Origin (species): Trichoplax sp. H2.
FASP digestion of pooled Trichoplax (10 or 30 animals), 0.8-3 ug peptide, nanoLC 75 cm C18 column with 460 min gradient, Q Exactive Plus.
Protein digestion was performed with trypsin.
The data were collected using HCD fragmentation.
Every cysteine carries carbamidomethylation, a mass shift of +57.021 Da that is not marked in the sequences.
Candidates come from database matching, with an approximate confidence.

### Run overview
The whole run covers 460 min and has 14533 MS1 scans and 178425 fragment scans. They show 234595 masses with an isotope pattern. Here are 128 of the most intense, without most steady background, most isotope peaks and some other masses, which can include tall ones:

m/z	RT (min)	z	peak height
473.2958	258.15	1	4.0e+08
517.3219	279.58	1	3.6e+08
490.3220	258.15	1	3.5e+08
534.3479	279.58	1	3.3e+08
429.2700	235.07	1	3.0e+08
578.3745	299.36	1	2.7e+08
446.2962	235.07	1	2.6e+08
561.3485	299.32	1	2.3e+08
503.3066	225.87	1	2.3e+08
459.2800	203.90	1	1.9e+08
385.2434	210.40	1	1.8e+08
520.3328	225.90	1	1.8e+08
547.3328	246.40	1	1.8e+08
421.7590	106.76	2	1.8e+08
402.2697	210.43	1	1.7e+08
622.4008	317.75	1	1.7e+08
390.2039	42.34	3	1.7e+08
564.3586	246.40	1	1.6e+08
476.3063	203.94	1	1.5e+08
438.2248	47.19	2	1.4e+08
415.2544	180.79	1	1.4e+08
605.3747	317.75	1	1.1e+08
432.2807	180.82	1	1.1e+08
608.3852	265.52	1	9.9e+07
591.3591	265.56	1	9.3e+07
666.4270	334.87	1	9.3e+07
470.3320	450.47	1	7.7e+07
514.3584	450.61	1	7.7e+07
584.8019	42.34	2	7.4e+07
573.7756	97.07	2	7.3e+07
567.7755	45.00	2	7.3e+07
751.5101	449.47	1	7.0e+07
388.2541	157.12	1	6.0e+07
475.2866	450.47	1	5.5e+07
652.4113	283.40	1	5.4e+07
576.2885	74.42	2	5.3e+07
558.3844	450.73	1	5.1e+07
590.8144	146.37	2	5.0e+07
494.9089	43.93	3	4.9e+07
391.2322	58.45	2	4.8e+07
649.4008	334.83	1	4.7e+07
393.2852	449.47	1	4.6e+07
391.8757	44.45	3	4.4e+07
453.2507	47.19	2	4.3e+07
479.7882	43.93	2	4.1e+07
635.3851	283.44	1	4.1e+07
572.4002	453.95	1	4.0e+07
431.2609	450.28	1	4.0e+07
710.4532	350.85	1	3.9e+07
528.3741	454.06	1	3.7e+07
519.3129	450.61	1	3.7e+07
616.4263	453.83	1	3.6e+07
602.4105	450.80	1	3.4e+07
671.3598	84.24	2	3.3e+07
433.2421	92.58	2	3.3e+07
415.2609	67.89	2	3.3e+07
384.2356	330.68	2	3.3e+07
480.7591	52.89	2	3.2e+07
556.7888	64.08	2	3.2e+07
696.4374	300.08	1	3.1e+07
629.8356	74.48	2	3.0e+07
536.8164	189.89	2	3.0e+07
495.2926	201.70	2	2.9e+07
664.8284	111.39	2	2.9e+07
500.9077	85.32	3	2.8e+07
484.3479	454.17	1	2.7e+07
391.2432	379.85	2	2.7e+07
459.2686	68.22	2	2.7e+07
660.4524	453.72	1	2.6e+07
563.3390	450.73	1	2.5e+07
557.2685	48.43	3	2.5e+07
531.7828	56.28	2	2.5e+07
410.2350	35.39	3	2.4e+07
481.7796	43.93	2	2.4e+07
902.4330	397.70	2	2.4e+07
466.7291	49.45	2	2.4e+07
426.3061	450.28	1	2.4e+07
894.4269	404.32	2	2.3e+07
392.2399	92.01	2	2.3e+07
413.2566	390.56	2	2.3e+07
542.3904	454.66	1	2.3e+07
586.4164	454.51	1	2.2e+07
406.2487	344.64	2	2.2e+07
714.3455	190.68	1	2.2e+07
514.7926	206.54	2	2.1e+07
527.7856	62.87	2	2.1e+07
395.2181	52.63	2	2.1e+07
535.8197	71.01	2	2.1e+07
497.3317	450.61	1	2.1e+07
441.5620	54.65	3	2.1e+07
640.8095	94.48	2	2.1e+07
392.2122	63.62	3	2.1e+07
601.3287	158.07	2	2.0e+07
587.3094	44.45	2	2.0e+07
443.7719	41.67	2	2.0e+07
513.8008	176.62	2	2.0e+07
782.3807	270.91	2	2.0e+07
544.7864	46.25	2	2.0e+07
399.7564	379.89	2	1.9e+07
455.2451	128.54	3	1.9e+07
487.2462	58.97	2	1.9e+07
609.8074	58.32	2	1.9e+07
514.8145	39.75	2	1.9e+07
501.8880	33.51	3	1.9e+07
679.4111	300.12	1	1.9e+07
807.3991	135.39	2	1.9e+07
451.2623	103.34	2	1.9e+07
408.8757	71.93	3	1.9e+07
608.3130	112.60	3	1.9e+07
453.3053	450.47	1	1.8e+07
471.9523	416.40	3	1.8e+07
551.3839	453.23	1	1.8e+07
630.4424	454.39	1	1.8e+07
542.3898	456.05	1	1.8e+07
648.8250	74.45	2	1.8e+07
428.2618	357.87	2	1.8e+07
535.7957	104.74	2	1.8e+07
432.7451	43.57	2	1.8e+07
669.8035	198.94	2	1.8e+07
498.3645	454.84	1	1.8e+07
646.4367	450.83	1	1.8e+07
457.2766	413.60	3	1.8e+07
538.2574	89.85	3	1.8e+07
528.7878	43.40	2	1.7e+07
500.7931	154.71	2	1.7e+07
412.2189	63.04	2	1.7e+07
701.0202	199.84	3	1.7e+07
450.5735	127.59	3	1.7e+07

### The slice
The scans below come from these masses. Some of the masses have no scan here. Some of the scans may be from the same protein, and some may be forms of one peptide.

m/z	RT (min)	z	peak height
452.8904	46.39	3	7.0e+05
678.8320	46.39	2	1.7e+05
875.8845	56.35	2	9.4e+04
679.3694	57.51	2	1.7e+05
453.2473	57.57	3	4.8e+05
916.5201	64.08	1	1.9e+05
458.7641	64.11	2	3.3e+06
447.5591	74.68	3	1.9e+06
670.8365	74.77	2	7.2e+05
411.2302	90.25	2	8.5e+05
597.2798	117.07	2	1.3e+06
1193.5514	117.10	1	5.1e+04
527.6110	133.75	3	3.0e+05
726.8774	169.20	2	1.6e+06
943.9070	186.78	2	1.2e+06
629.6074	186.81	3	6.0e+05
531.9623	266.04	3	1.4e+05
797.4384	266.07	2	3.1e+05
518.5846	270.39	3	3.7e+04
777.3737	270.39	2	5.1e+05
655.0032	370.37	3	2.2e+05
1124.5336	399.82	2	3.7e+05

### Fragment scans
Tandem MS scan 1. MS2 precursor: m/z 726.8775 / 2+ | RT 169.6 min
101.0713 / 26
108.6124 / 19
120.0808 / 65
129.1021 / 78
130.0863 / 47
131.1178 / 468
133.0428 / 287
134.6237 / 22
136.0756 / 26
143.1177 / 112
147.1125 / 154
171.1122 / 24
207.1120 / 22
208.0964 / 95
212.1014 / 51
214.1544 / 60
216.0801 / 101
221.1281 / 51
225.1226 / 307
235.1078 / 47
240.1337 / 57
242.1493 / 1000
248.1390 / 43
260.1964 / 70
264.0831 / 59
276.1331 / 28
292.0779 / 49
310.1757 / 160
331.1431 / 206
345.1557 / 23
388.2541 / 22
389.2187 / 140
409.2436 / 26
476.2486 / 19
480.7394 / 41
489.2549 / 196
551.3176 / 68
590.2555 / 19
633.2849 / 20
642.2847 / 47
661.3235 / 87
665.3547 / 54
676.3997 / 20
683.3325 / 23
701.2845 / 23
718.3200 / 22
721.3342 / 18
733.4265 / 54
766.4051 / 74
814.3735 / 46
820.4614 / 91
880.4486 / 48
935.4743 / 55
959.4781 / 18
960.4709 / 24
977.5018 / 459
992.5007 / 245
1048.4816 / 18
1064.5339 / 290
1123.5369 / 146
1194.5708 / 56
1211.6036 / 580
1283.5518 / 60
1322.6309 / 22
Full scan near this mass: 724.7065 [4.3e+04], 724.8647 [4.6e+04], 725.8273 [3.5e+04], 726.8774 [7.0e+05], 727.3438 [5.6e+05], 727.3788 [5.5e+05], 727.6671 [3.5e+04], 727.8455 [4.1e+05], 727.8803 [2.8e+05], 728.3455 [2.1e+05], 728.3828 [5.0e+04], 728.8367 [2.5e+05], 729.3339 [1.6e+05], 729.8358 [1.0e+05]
Annotated peaks: 147.11 (y1), 260.20 (y2), 388.25 (y3), 551.32 (y4), 665.35 (y5), 766.41 (y6), 880.45 (y7), 977.50 (y8), 489.25 (y8²⁺), 1064.53 (y9), 1211.60 (y10), 242.15 (b2), 389.22 (b3), 476.25 (b4), 129.10 (y1-H2O), 130.09 (y1-NH3), 960.47 (y8-NH3), 480.74 (y8-NH3²⁺), 1194.57 (y10-NH3), 1322.63 (y11-NH3), 661.32 (y11-H2O²⁺), 225.12 (b2-NH3), 214.15 (a2), 207.11 (int(FS-CO)), 212.10 (int(PN)), 235.11 (int(FS)), 248.14 (int(QF-CO)), 276.13 (int(QF)), 590.26 (int(PNTNY)), 101.07 (imm Q), 120.08 (imm F), 136.08 (imm Y)
Best hit: IQFSPNTNYQIK - 0.99
Protein: MAM domain-containing protein (TRIADDRAFT_64188, B3S5U0, Trichoplax adhaerens)
Probably co-isolated: GICMGDSGGPLVYK/2 at m/z 727.34, with 171.11 (b2), 310.18 (y2), 331.14 (b3), 409.24 (y3), 676.40 (y6), 733.43 (y7), 935.47 (y9), 992.50 (y10), 1123.54 (y11)

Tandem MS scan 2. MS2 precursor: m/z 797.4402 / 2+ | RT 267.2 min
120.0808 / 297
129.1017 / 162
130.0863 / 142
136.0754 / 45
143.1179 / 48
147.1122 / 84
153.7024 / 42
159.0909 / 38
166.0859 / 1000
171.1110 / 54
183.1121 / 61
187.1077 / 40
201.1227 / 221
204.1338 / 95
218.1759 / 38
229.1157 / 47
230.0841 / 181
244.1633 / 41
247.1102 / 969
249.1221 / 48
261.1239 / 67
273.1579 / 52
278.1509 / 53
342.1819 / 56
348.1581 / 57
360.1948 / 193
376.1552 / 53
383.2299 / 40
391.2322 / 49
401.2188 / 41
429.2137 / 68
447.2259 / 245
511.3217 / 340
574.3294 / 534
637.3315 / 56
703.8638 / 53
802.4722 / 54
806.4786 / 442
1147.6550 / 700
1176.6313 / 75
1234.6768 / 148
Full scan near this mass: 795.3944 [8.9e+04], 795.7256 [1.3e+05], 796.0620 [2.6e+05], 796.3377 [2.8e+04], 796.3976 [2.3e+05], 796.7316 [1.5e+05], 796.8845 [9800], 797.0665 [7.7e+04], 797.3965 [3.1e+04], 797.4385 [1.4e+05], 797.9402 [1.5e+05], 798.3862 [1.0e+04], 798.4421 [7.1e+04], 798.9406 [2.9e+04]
Annotated peaks: 147.11 (y1), 204.13 (y2), 511.32 (y5), 806.48 (y8), 1147.66 (y11), 574.33 (y11²⁺), 1234.68 (y12), 247.11 (b2), 360.19 (b3), 447.23 (b4), 129.10 (y1-H2O), 130.09 (y1-NH3), 187.11 (y2-NH3), 183.11 (b2-CH4SO), 342.18 (b3-H2O), 383.23 (b4-CH4SO), 429.21 (b4-H2O), 143.12 (int(IG-CO)), 171.11 (int(IG)), 201.12 (int(IS)), 261.12 (int(M(+15.99)I)), 348.16 (int(M(+15.99)IS)), 637.33 (int(PPFPPT)), 120.08 (imm F)
Best hit: VM(+15.99)ISPPFPPTPPIGK - 0.99
Protein: MAM domain-containing protein (TRIADDRAFT_64188, B3S5U0, Trichoplax adhaerens)

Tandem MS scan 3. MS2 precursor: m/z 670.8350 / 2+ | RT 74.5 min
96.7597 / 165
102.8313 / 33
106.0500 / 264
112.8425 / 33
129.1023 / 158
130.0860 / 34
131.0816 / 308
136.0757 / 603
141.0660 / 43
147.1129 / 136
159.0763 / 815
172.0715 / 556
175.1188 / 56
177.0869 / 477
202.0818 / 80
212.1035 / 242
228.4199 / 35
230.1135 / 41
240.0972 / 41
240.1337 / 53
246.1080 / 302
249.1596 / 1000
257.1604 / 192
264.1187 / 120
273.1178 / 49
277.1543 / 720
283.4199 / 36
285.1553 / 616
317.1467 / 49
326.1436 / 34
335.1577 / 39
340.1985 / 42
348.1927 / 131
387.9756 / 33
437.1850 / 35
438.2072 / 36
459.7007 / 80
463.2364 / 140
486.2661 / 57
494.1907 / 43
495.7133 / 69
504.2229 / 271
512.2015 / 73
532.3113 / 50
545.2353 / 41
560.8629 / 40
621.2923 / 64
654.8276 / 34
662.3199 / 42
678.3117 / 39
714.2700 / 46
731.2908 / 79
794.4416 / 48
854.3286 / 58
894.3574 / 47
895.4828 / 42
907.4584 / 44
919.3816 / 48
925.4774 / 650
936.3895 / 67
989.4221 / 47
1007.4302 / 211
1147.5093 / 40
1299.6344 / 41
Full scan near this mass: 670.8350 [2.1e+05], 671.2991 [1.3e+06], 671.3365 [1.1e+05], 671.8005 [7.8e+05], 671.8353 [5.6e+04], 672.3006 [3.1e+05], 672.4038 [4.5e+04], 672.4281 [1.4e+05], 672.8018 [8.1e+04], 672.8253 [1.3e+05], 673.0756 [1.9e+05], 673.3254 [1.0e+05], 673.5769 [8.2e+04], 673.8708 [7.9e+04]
Annotated peaks: 147.11 (y1), 486.27 (y4), 925.48 (y8), 463.24 (y8²⁺), 172.07 (b2), 285.16 (b3), 129.10 (y1-H2O), 130.09 (y1-NH3), 907.46 (y8-H2O), 257.16 (a3), 662.32 (parent-NH3²⁺)
Best hit: GNIMPQVDHTTK - 0.90
Protein: MAM domain-containing protein (TRIADDRAFT_64188, B3S5U0, Trichoplax adhaerens)

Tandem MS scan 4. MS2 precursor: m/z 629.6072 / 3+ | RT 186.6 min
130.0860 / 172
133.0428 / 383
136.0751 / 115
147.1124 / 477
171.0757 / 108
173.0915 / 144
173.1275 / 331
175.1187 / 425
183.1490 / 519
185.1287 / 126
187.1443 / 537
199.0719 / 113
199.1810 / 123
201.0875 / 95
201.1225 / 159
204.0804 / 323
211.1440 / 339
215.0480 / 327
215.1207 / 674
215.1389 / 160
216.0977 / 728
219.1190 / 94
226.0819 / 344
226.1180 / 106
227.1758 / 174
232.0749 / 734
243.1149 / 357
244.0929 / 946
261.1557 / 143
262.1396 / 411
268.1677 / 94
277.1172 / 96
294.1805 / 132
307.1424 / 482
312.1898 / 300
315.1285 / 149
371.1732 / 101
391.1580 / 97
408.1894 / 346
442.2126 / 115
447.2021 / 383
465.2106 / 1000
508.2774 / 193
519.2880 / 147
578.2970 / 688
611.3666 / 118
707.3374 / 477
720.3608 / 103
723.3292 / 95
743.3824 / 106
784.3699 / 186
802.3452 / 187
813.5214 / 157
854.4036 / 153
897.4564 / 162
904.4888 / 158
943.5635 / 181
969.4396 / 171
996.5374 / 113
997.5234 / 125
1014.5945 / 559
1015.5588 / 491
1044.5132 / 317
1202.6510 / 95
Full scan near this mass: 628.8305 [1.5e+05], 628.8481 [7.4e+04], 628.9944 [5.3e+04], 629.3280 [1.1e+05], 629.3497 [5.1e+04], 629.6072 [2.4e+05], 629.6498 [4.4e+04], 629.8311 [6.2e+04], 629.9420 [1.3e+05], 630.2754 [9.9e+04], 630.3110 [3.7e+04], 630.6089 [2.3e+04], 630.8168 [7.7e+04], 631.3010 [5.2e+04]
Annotated peaks: 147.11 (y1), 307.14 (y2), 408.19 (y3), 465.21 (y4), 578.30 (y5), 707.34 (y6), 854.40 (y7), 969.44 (y8), 232.07 (b2), 442.21 (b4), 130.09 (y1-NH3), 391.16 (y3-NH3), 447.20 (y4-H2O), 204.08 (a2), 294.18 (int(PLT-H2O)), 312.19 (int(PLT)), 371.17 (int(CPL)), 133.04 (imm C(cam))
Best hit: ACPLTTNCDFEIGTCK - 0.99
Protein: MAM domain-containing protein (TRIADDRAFT_64188, B3S5U0, Trichoplax adhaerens)

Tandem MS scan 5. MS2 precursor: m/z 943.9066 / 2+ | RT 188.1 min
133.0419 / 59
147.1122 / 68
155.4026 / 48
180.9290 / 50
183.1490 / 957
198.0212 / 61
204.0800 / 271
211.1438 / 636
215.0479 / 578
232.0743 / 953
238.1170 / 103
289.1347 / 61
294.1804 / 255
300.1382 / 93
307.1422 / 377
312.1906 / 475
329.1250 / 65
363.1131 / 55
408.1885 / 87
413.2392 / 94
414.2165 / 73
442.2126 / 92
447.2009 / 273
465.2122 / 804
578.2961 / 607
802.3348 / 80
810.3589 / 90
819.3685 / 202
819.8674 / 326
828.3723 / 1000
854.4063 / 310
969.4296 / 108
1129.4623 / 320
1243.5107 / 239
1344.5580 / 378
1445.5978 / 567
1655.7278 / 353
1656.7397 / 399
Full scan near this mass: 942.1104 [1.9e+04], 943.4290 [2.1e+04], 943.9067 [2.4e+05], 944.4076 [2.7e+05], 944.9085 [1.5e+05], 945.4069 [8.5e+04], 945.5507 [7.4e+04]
Same neutral mass as scan 4, at another charge, but 2 min later. Recurring here: that scan's b4, y1, y2, y3, y4, y5, y7 and y8.
Annotated peaks: 147.11 (y1), 307.14 (y2), 408.19 (y3), 465.21 (y4), 578.30 (y5), 854.41 (y7), 969.43 (y8), 1129.46 (y9), 1243.51 (y10), 1344.56 (y11), 1445.60 (y12), 1655.73 (y14), 828.37 (y14²⁺), 232.07 (b2), 329.13 (b3), 442.21 (b4), 289.13 (y2-H2O), 447.20 (y4-H2O), 819.37 (y14-H2O²⁺), 819.87 (y14-NH3²⁺), 204.08 (a2), 414.22 (a4), 183.15 (int(PL-CO)), 211.14 (int(PL)), 294.18 (int(PLT-H2O)), 312.19 (int(PLT)), 413.24 (int(PLTT)), 133.04 (imm C(cam)), 1656.74 (y14 iso1)
Best hit: ACPLTTNCDFEIGTCK - 0.99
Protein: MAM domain-containing protein (TRIADDRAFT_64188, B3S5U0, Trichoplax adhaerens)

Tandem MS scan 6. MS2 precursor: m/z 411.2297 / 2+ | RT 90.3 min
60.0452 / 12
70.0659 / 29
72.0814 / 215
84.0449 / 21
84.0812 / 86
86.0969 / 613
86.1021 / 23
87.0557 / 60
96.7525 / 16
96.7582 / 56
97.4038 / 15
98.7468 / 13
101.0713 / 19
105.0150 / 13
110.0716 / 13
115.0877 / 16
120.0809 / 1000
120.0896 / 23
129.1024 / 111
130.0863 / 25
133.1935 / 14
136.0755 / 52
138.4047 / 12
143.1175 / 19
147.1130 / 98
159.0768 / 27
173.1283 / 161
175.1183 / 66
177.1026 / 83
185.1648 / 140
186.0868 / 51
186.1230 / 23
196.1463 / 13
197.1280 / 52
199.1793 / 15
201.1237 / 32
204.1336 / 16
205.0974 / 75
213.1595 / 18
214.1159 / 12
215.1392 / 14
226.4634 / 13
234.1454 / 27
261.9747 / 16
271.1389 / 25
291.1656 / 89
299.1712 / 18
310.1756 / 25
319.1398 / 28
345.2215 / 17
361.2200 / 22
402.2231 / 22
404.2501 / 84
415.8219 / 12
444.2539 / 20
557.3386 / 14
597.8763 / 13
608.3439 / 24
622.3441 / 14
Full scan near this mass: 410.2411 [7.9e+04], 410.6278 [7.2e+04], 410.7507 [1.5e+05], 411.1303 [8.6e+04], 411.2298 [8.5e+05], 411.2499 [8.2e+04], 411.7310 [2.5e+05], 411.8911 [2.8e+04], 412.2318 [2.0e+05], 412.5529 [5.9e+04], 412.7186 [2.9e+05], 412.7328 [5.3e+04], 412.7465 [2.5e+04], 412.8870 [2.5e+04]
Annotated peaks: 147.11 (y1), 234.15 (y2), 291.17 (y3), 404.25 (y4), 205.10 (b2), 319.14 (b3), 129.10 (y1-H2O), 130.09 (y1-NH3), 177.10 (a2), 402.22 (parent-H2O²⁺), 185.16 (int(VL-CO)), 213.16 (int(VL)), 271.14 (int(GNV)), 60.05 (imm S), 72.08 (imm V), 84.08 (imm K-NH3), 86.10 (imm L/I), 87.06 (imm N), 120.08 (imm F)
Best hit: FGNVLGSK - 0.99
Protein: MAM domain-containing protein (TRIADDRAFT_64188, B3S5U0, Trichoplax adhaerens)

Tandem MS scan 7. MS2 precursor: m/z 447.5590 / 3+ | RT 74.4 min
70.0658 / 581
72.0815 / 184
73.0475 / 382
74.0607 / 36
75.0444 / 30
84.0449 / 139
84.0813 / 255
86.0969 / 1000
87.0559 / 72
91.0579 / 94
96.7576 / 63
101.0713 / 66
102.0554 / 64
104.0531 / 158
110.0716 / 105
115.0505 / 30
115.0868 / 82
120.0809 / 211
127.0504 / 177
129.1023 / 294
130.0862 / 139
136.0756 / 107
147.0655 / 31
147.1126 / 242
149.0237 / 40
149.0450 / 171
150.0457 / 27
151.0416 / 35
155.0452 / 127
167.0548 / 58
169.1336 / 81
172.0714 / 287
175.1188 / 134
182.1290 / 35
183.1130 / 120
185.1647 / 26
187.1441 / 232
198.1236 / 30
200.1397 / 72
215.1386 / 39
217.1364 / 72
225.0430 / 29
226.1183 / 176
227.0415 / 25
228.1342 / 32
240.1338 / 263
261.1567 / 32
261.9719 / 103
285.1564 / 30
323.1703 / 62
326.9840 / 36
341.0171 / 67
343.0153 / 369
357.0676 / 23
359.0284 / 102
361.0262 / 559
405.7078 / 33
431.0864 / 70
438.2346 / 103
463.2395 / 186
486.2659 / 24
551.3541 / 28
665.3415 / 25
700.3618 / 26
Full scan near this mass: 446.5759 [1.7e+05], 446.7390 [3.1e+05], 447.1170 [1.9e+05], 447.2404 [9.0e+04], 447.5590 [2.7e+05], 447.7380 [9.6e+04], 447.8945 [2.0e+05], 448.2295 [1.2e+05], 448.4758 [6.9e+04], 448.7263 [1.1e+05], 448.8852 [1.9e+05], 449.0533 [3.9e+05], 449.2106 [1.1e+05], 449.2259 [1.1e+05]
Same neutral mass as scan 3, at another charge and at about the same time. Shared peaks include that scan's b2, b3, y1, y4 and y8²⁺.
Annotated peaks: 147.11 (y1), 74.06 (y1²⁺), 486.27 (y4), 700.36 (y6), 463.24 (y8²⁺), 172.07 (b2), 285.16 (b3), 129.10 (y1-H2O), 130.09 (y1-NH3), 405.71 (y7-H2O²⁺), 155.05 (b2-NH3), 70.07 (imm P), 72.08 (imm V), 84.04 (imm Q-NH3), 84.08 (imm K-NH3), 86.10 (imm L/I), 87.06 (imm N), 101.07 (imm Q), 104.05 (imm M), 110.07 (imm H)
Best hit: GNIMPQVDHTTK - 0.95
Protein: MAM domain-containing protein (TRIADDRAFT_64188, B3S5U0, Trichoplax adhaerens)

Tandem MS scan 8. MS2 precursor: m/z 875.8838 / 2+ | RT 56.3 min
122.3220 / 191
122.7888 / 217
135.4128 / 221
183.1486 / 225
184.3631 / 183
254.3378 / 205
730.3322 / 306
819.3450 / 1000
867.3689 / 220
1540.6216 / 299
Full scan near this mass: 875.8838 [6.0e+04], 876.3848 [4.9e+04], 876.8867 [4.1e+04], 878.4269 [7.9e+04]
Annotated peaks: 730.33 (y6), 1540.62 (y13), 819.35 (y14²⁺), 183.15 (a2), 867.37 (parent-NH3²⁺)
Best hit: LPSCSSNQFHCGQTK - 0.60
Protein: MAM domain-containing protein (TRIADDRAFT_64188, B3S5U0, Trichoplax adhaerens), if the peptide is right

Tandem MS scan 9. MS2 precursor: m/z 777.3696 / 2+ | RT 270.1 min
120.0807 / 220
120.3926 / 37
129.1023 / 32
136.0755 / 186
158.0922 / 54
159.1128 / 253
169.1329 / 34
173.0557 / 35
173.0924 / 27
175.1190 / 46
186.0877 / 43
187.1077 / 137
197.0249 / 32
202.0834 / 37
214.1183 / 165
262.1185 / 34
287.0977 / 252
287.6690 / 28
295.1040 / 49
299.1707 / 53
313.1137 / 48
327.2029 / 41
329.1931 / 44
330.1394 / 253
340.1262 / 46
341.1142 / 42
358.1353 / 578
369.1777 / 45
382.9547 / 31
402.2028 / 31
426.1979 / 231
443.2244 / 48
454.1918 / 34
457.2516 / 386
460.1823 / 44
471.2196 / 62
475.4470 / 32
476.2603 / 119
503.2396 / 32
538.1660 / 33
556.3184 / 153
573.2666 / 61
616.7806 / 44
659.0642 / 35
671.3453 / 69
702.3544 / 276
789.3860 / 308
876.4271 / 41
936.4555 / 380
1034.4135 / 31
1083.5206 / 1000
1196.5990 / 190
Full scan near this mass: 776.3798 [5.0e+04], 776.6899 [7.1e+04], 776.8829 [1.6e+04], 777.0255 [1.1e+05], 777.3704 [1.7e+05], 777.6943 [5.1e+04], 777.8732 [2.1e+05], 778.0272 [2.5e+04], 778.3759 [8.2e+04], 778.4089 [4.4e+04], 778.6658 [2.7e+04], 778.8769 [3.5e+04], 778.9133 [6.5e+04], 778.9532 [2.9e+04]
Annotated peaks: 175.12 (y1), 329.19 (y3), 476.26 (y4), 702.35 (y6), 789.39 (y7), 936.46 (y8), 1083.52 (y9), 1196.60 (y10), 173.06 (b2), 287.10 (b3), 358.14 (b4), 471.22 (b5), 158.09 (y1-NH3), 340.13 (b4-H2O), 454.19 (b5-NH3), 330.14 (a4), 443.22 (a5), 186.09 (int(NA)), 299.17 (int(NAI)), 120.08 (imm F)
Best hit: GDNAIFFSPEFGPR - 0.99
Protein: MAM domain-containing protein (TRIADDRAFT_64188, B3S5U0, Trichoplax adhaerens)

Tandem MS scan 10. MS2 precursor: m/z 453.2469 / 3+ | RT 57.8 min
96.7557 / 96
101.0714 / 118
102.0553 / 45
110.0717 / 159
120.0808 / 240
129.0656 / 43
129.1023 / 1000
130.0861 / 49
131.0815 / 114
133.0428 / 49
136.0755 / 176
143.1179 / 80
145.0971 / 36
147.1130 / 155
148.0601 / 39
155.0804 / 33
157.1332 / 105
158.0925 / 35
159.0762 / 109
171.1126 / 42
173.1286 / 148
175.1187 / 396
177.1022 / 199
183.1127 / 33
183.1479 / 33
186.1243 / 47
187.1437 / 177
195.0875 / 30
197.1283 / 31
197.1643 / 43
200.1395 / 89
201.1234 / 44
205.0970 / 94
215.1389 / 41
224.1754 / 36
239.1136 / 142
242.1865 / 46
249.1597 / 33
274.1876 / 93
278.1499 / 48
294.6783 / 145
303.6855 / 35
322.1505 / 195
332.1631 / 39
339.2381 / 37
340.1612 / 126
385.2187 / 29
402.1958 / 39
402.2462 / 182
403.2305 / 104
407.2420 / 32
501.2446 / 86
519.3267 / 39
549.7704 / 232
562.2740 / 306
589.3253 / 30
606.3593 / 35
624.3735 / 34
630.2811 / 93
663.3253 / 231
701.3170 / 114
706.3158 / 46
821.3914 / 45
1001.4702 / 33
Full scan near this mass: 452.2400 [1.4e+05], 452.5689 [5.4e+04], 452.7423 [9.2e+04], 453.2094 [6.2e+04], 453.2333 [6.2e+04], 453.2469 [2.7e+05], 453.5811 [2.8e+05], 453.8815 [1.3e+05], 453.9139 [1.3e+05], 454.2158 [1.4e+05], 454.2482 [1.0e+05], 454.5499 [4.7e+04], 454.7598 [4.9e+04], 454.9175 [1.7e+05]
Annotated peaks: 175.12 (y1), 274.19 (y2), 402.25 (y3), 562.27 (y4), 663.33 (y5), 332.16 (y5²⁺), 821.39 (y7), 242.19 (b2), 339.24 (b3), 624.37 (b6), 158.09 (y1-NH3), 385.22 (y3-NH3), 402.20 (y7-H2O²⁺), 1001.47 (y9-H2O), 501.24 (y9-H2O²⁺), 549.77 (y10-H2O²⁺), 224.18 (b2-H2O), 519.33 (b5-H2O), 606.36 (b6-H2O), 303.69 (b6-H2O²⁺), 101.07 (imm Q), 133.04 (imm C(cam))
Best hit: KLPPTSATCQVR - 0.99
Protein: MAM domain-containing protein (TRIADDRAFT_64188, B3S5U0, Trichoplax adhaerens)

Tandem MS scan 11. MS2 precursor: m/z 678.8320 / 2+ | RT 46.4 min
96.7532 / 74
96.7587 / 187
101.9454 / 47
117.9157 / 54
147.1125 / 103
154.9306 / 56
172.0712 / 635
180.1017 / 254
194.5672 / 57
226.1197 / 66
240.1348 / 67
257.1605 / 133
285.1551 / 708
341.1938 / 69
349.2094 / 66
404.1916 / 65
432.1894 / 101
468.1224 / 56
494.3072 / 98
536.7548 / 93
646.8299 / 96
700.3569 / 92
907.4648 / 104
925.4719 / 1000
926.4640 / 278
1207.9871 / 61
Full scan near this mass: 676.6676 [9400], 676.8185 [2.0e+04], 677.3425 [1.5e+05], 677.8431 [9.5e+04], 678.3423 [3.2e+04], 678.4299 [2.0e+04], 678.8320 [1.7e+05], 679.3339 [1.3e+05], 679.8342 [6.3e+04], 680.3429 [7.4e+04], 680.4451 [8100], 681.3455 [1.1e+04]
Relative to scan 3, this peptide measures about 15.99 Da heavier. The peaks in common include scan 3's b2, b3, y1 and y8.
Annotated peaks: 147.11 (y1), 349.21 (y3), 700.36 (y6), 925.47 (y8), 536.75 (y9²⁺), 172.07 (b2), 285.16 (b3), 432.19 (b4), 907.46 (y8-H2O), 257.16 (a3), 646.83 (parent-CH4SO²⁺), 226.12 (int(PQ))
Best hit: GNIM(+15.99)PQVDHTTK - 0.99
Protein: MAM domain-containing protein (TRIADDRAFT_64188, B3S5U0, Trichoplax adhaerens)

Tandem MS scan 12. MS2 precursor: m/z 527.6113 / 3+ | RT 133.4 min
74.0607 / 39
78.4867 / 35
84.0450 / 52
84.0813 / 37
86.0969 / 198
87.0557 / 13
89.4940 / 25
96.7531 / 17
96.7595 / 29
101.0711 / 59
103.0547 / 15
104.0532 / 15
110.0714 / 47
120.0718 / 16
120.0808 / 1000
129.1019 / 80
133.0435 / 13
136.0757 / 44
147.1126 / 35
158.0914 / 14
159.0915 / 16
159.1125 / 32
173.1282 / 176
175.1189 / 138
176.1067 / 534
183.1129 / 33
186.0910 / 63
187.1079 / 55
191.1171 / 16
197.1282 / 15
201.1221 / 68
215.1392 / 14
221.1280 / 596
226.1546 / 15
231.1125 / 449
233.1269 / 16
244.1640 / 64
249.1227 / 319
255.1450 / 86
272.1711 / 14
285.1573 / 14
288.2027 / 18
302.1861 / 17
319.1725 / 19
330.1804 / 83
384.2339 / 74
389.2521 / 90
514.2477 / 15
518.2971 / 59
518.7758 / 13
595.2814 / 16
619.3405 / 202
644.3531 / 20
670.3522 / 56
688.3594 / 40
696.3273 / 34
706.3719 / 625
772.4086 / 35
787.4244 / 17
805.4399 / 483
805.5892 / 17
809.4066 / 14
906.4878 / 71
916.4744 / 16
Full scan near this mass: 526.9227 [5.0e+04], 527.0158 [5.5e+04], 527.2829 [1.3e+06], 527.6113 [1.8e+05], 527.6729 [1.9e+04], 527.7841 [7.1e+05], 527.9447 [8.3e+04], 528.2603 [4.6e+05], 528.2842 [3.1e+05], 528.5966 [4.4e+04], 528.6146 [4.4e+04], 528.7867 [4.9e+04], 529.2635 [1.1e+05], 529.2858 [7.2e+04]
Annotated peaks: 175.12 (y1), 319.17 (y3), 595.28 (y5), 696.33 (y6), 809.41 (y7), 384.23 (b3), 644.35 (b5), 772.41 (b6), 158.09 (y1-NH3), 120.08 (b2-NH3²⁺), 74.06 (imm T), 84.05 (imm E-H2O), 86.10 (imm L/I), 101.07 (imm Q), 136.08 (imm Y)
Best hit: RVQPYQLTFEGSR - 0.95
Protein: MAM domain-containing protein (TRIADDRAFT_64188, B3S5U0, Trichoplax adhaerens)

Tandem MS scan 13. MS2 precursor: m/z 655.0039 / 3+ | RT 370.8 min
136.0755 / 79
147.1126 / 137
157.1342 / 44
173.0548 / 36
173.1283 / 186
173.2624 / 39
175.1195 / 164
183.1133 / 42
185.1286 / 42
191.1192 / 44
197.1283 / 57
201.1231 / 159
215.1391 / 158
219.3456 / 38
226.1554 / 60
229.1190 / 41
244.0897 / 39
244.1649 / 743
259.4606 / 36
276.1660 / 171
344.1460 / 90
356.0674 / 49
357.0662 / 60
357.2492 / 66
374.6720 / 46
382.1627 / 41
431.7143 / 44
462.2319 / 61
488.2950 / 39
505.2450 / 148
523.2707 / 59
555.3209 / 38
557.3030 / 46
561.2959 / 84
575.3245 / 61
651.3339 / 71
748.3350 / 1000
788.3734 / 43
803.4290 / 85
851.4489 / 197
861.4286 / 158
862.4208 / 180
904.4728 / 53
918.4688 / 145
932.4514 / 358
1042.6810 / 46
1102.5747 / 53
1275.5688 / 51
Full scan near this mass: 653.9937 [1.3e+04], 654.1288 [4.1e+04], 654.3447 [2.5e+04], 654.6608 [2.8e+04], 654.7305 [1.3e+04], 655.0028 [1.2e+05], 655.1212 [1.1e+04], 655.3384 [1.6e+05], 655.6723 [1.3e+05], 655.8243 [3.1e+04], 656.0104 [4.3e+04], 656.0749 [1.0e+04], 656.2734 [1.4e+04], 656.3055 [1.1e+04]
Annotated peaks: 147.11 (y1), 244.16 (y2), 357.25 (y3), 488.30 (y4), 575.32 (y5), 803.43 (y7), 918.47 (y8), 1102.57 (y10), 505.25 (b5), 748.34 (b8), 374.67 (b8²⁺), 861.43 (b9), 932.45 (b10), 523.27 (b11²⁺), 226.16 (y2-H2O), 557.30 (y5-H2O), 157.13 (int(IA-CO)), 173.05 (int(GD)), 173.13 (int(IS-CO)), 183.11 (int(IS-H2O)), 185.13 (int(IA)), 201.12 (int(IS)), 229.12 (int(DI)), 344.15 (int(LDD))
Best hit: RGSGFAGDIALDDISMIPK - 0.99
Protein: MAM domain-containing protein (TRIADDRAFT_64188, B3S5U0, Trichoplax adhaerens)

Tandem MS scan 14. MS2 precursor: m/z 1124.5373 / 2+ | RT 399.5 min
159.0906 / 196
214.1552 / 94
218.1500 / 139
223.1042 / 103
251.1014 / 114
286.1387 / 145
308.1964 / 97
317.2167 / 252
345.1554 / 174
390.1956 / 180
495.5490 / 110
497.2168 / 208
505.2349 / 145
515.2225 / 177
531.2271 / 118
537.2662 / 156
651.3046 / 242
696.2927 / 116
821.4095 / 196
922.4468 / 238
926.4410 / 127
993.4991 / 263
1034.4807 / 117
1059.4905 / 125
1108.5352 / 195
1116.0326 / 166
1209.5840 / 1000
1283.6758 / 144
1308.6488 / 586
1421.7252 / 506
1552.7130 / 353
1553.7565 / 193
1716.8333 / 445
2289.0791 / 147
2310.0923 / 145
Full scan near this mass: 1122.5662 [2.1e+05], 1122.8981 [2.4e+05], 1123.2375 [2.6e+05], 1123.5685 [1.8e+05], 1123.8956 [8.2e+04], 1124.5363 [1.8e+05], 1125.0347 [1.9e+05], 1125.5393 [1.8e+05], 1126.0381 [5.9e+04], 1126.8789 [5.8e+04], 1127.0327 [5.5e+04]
Annotated peaks: 218.15 (y2), 390.20 (y4), 537.27 (y5), 651.30 (y6), 821.41 (y8), 922.45 (y9), 993.50 (y10), 1108.54 (y11), 1209.58 (y12), 1308.65 (y13), 1421.73 (y14), 696.29 (b6), 515.22 (b5-H2O), 1116.03 (parent-NH3²⁺), 345.16 (int(TGW)), 159.09 (imm W)
Best hit: STTGWYMLVTDATGLNFGDAK - 0.99
Protein: MAM domain-containing protein (TRIADDRAFT_64188, B3S5U0, Trichoplax adhaerens)

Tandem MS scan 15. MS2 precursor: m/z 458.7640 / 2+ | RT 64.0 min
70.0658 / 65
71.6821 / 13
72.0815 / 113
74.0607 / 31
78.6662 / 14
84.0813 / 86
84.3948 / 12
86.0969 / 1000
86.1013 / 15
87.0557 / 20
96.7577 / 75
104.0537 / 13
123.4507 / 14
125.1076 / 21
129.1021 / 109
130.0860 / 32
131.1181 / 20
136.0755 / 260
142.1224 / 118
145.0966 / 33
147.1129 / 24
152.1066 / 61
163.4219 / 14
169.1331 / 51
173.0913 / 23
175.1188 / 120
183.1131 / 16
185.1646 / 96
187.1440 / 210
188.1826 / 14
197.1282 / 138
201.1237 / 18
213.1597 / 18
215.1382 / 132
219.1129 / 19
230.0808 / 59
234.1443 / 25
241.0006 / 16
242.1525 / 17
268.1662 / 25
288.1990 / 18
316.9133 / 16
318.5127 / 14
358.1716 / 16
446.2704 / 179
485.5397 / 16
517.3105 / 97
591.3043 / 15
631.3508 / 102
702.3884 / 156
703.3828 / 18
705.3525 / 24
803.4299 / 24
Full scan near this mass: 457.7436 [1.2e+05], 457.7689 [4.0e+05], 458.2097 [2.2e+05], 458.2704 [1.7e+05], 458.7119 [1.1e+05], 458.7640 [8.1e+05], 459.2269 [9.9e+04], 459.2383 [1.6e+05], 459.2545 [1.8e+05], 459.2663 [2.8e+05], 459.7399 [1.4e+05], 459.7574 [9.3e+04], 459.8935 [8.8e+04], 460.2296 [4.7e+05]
Annotated peaks: 175.12 (y1), 288.20 (y2), 446.27 (y4), 517.31 (y5), 631.35 (y6), 702.39 (y7), 803.43 (y8), 215.14 (b2), 197.13 (b2-H2O), 268.17 (b3-H2O), 187.14 (a2), 145.10 (int(TA-CO)), 173.09 (int(TA)), 358.17 (int(TANA)), 74.06 (imm T), 86.10 (imm L/I), 87.06 (imm N)
Best hit: LTANAGTLR - 0.99
Protein: MAM domain-containing protein (TRIADDRAFT_64188, B3S5U0, Trichoplax adhaerens)

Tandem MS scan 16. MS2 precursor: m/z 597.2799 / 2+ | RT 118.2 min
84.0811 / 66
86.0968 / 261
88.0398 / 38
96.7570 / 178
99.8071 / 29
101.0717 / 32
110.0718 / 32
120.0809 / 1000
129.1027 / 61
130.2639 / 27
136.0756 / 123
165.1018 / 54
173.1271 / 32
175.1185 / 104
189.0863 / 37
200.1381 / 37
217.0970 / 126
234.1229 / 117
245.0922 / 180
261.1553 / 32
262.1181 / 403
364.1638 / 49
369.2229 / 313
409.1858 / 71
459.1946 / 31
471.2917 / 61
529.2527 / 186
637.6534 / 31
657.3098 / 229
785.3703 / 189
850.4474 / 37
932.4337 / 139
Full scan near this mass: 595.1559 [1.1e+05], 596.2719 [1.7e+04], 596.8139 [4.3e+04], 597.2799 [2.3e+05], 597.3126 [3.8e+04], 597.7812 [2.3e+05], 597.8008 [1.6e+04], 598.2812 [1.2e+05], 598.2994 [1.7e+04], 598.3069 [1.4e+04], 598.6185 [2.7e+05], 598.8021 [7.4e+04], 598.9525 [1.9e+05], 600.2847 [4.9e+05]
Annotated peaks: 175.12 (y1), 369.22 (y3), 529.25 (y4), 657.31 (y5), 785.37 (y6), 932.43 (y7), 262.12 (b2), 409.19 (b3), 245.09 (b2-NH3), 234.12 (a2), 101.07 (imm Q), 120.08 (imm F)
Best hit: FNFQQCPPR - 0.99
Protein: MAM domain-containing protein (TRIADDRAFT_64188, B3S5U0, Trichoplax adhaerens)

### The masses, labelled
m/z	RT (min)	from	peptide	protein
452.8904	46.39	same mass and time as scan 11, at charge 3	GNIM(+15.99)PQVDHTTK	MAM domain-containing protein (B3S5U0)
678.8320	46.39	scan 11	GNIM(+15.99)PQVDHTTK	MAM domain-containing protein (B3S5U0)
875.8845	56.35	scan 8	LPSCSSNQFHCGQTK (uncertain)	MAM domain-containing protein (B3S5U0), if the peptide is right
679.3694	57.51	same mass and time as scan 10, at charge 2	KLPPTSATCQVR	MAM domain-containing protein (B3S5U0)
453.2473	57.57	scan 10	KLPPTSATCQVR	MAM domain-containing protein (B3S5U0)
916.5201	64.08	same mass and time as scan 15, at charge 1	LTANAGTLR	MAM domain-containing protein (B3S5U0)
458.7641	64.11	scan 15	LTANAGTLR	MAM domain-containing protein (B3S5U0)
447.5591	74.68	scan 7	GNIMPQVDHTTK	MAM domain-containing protein (B3S5U0)
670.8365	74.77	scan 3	GNIMPQVDHTTK	MAM domain-containing protein (B3S5U0)
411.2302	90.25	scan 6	FGNVLGSK	MAM domain-containing protein (B3S5U0)
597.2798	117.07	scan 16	FNFQQCPPR	MAM domain-containing protein (B3S5U0)
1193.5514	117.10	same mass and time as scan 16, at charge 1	FNFQQCPPR	MAM domain-containing protein (B3S5U0)
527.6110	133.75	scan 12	RVQPYQLTFEGSR	MAM domain-containing protein (B3S5U0)
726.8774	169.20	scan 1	IQFSPNTNYQIK	MAM domain-containing protein (B3S5U0)
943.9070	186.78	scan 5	ACPLTTNCDFEIGTCK	MAM domain-containing protein (B3S5U0)
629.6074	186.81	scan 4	ACPLTTNCDFEIGTCK	MAM domain-containing protein (B3S5U0)
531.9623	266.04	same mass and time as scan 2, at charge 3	VM(+15.99)ISPPFPPTPPIGK	MAM domain-containing protein (B3S5U0)
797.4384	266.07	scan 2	VM(+15.99)ISPPFPPTPPIGK	MAM domain-containing protein (B3S5U0)
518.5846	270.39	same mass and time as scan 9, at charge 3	GDNAIFFSPEFGPR	MAM domain-containing protein (B3S5U0)
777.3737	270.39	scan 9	GDNAIFFSPEFGPR	MAM domain-containing protein (B3S5U0)
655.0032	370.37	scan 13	RGSGFAGDIALDDISMIPK	MAM domain-containing protein (B3S5U0)
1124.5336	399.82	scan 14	STTGWYMLVTDATGLNFGDAK	MAM domain-containing protein (B3S5U0)

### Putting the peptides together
- Scans 1, 2, 3, 4, 5, 6, 7, 9, 10, 11, 12, 13, 14, 15 and 16: 12 peptides of MAM domain-containing protein (TRIADDRAFT_64188, B3S5U0, Trichoplax adhaerens). These scans cover residues 140-151, 156-190, 243-257, 265-273, 626-633, 682-690, 916-929, 1094-1126, 1131-1142 and 1192-1204 of its 4197 residues. Scan 8 may belong here too.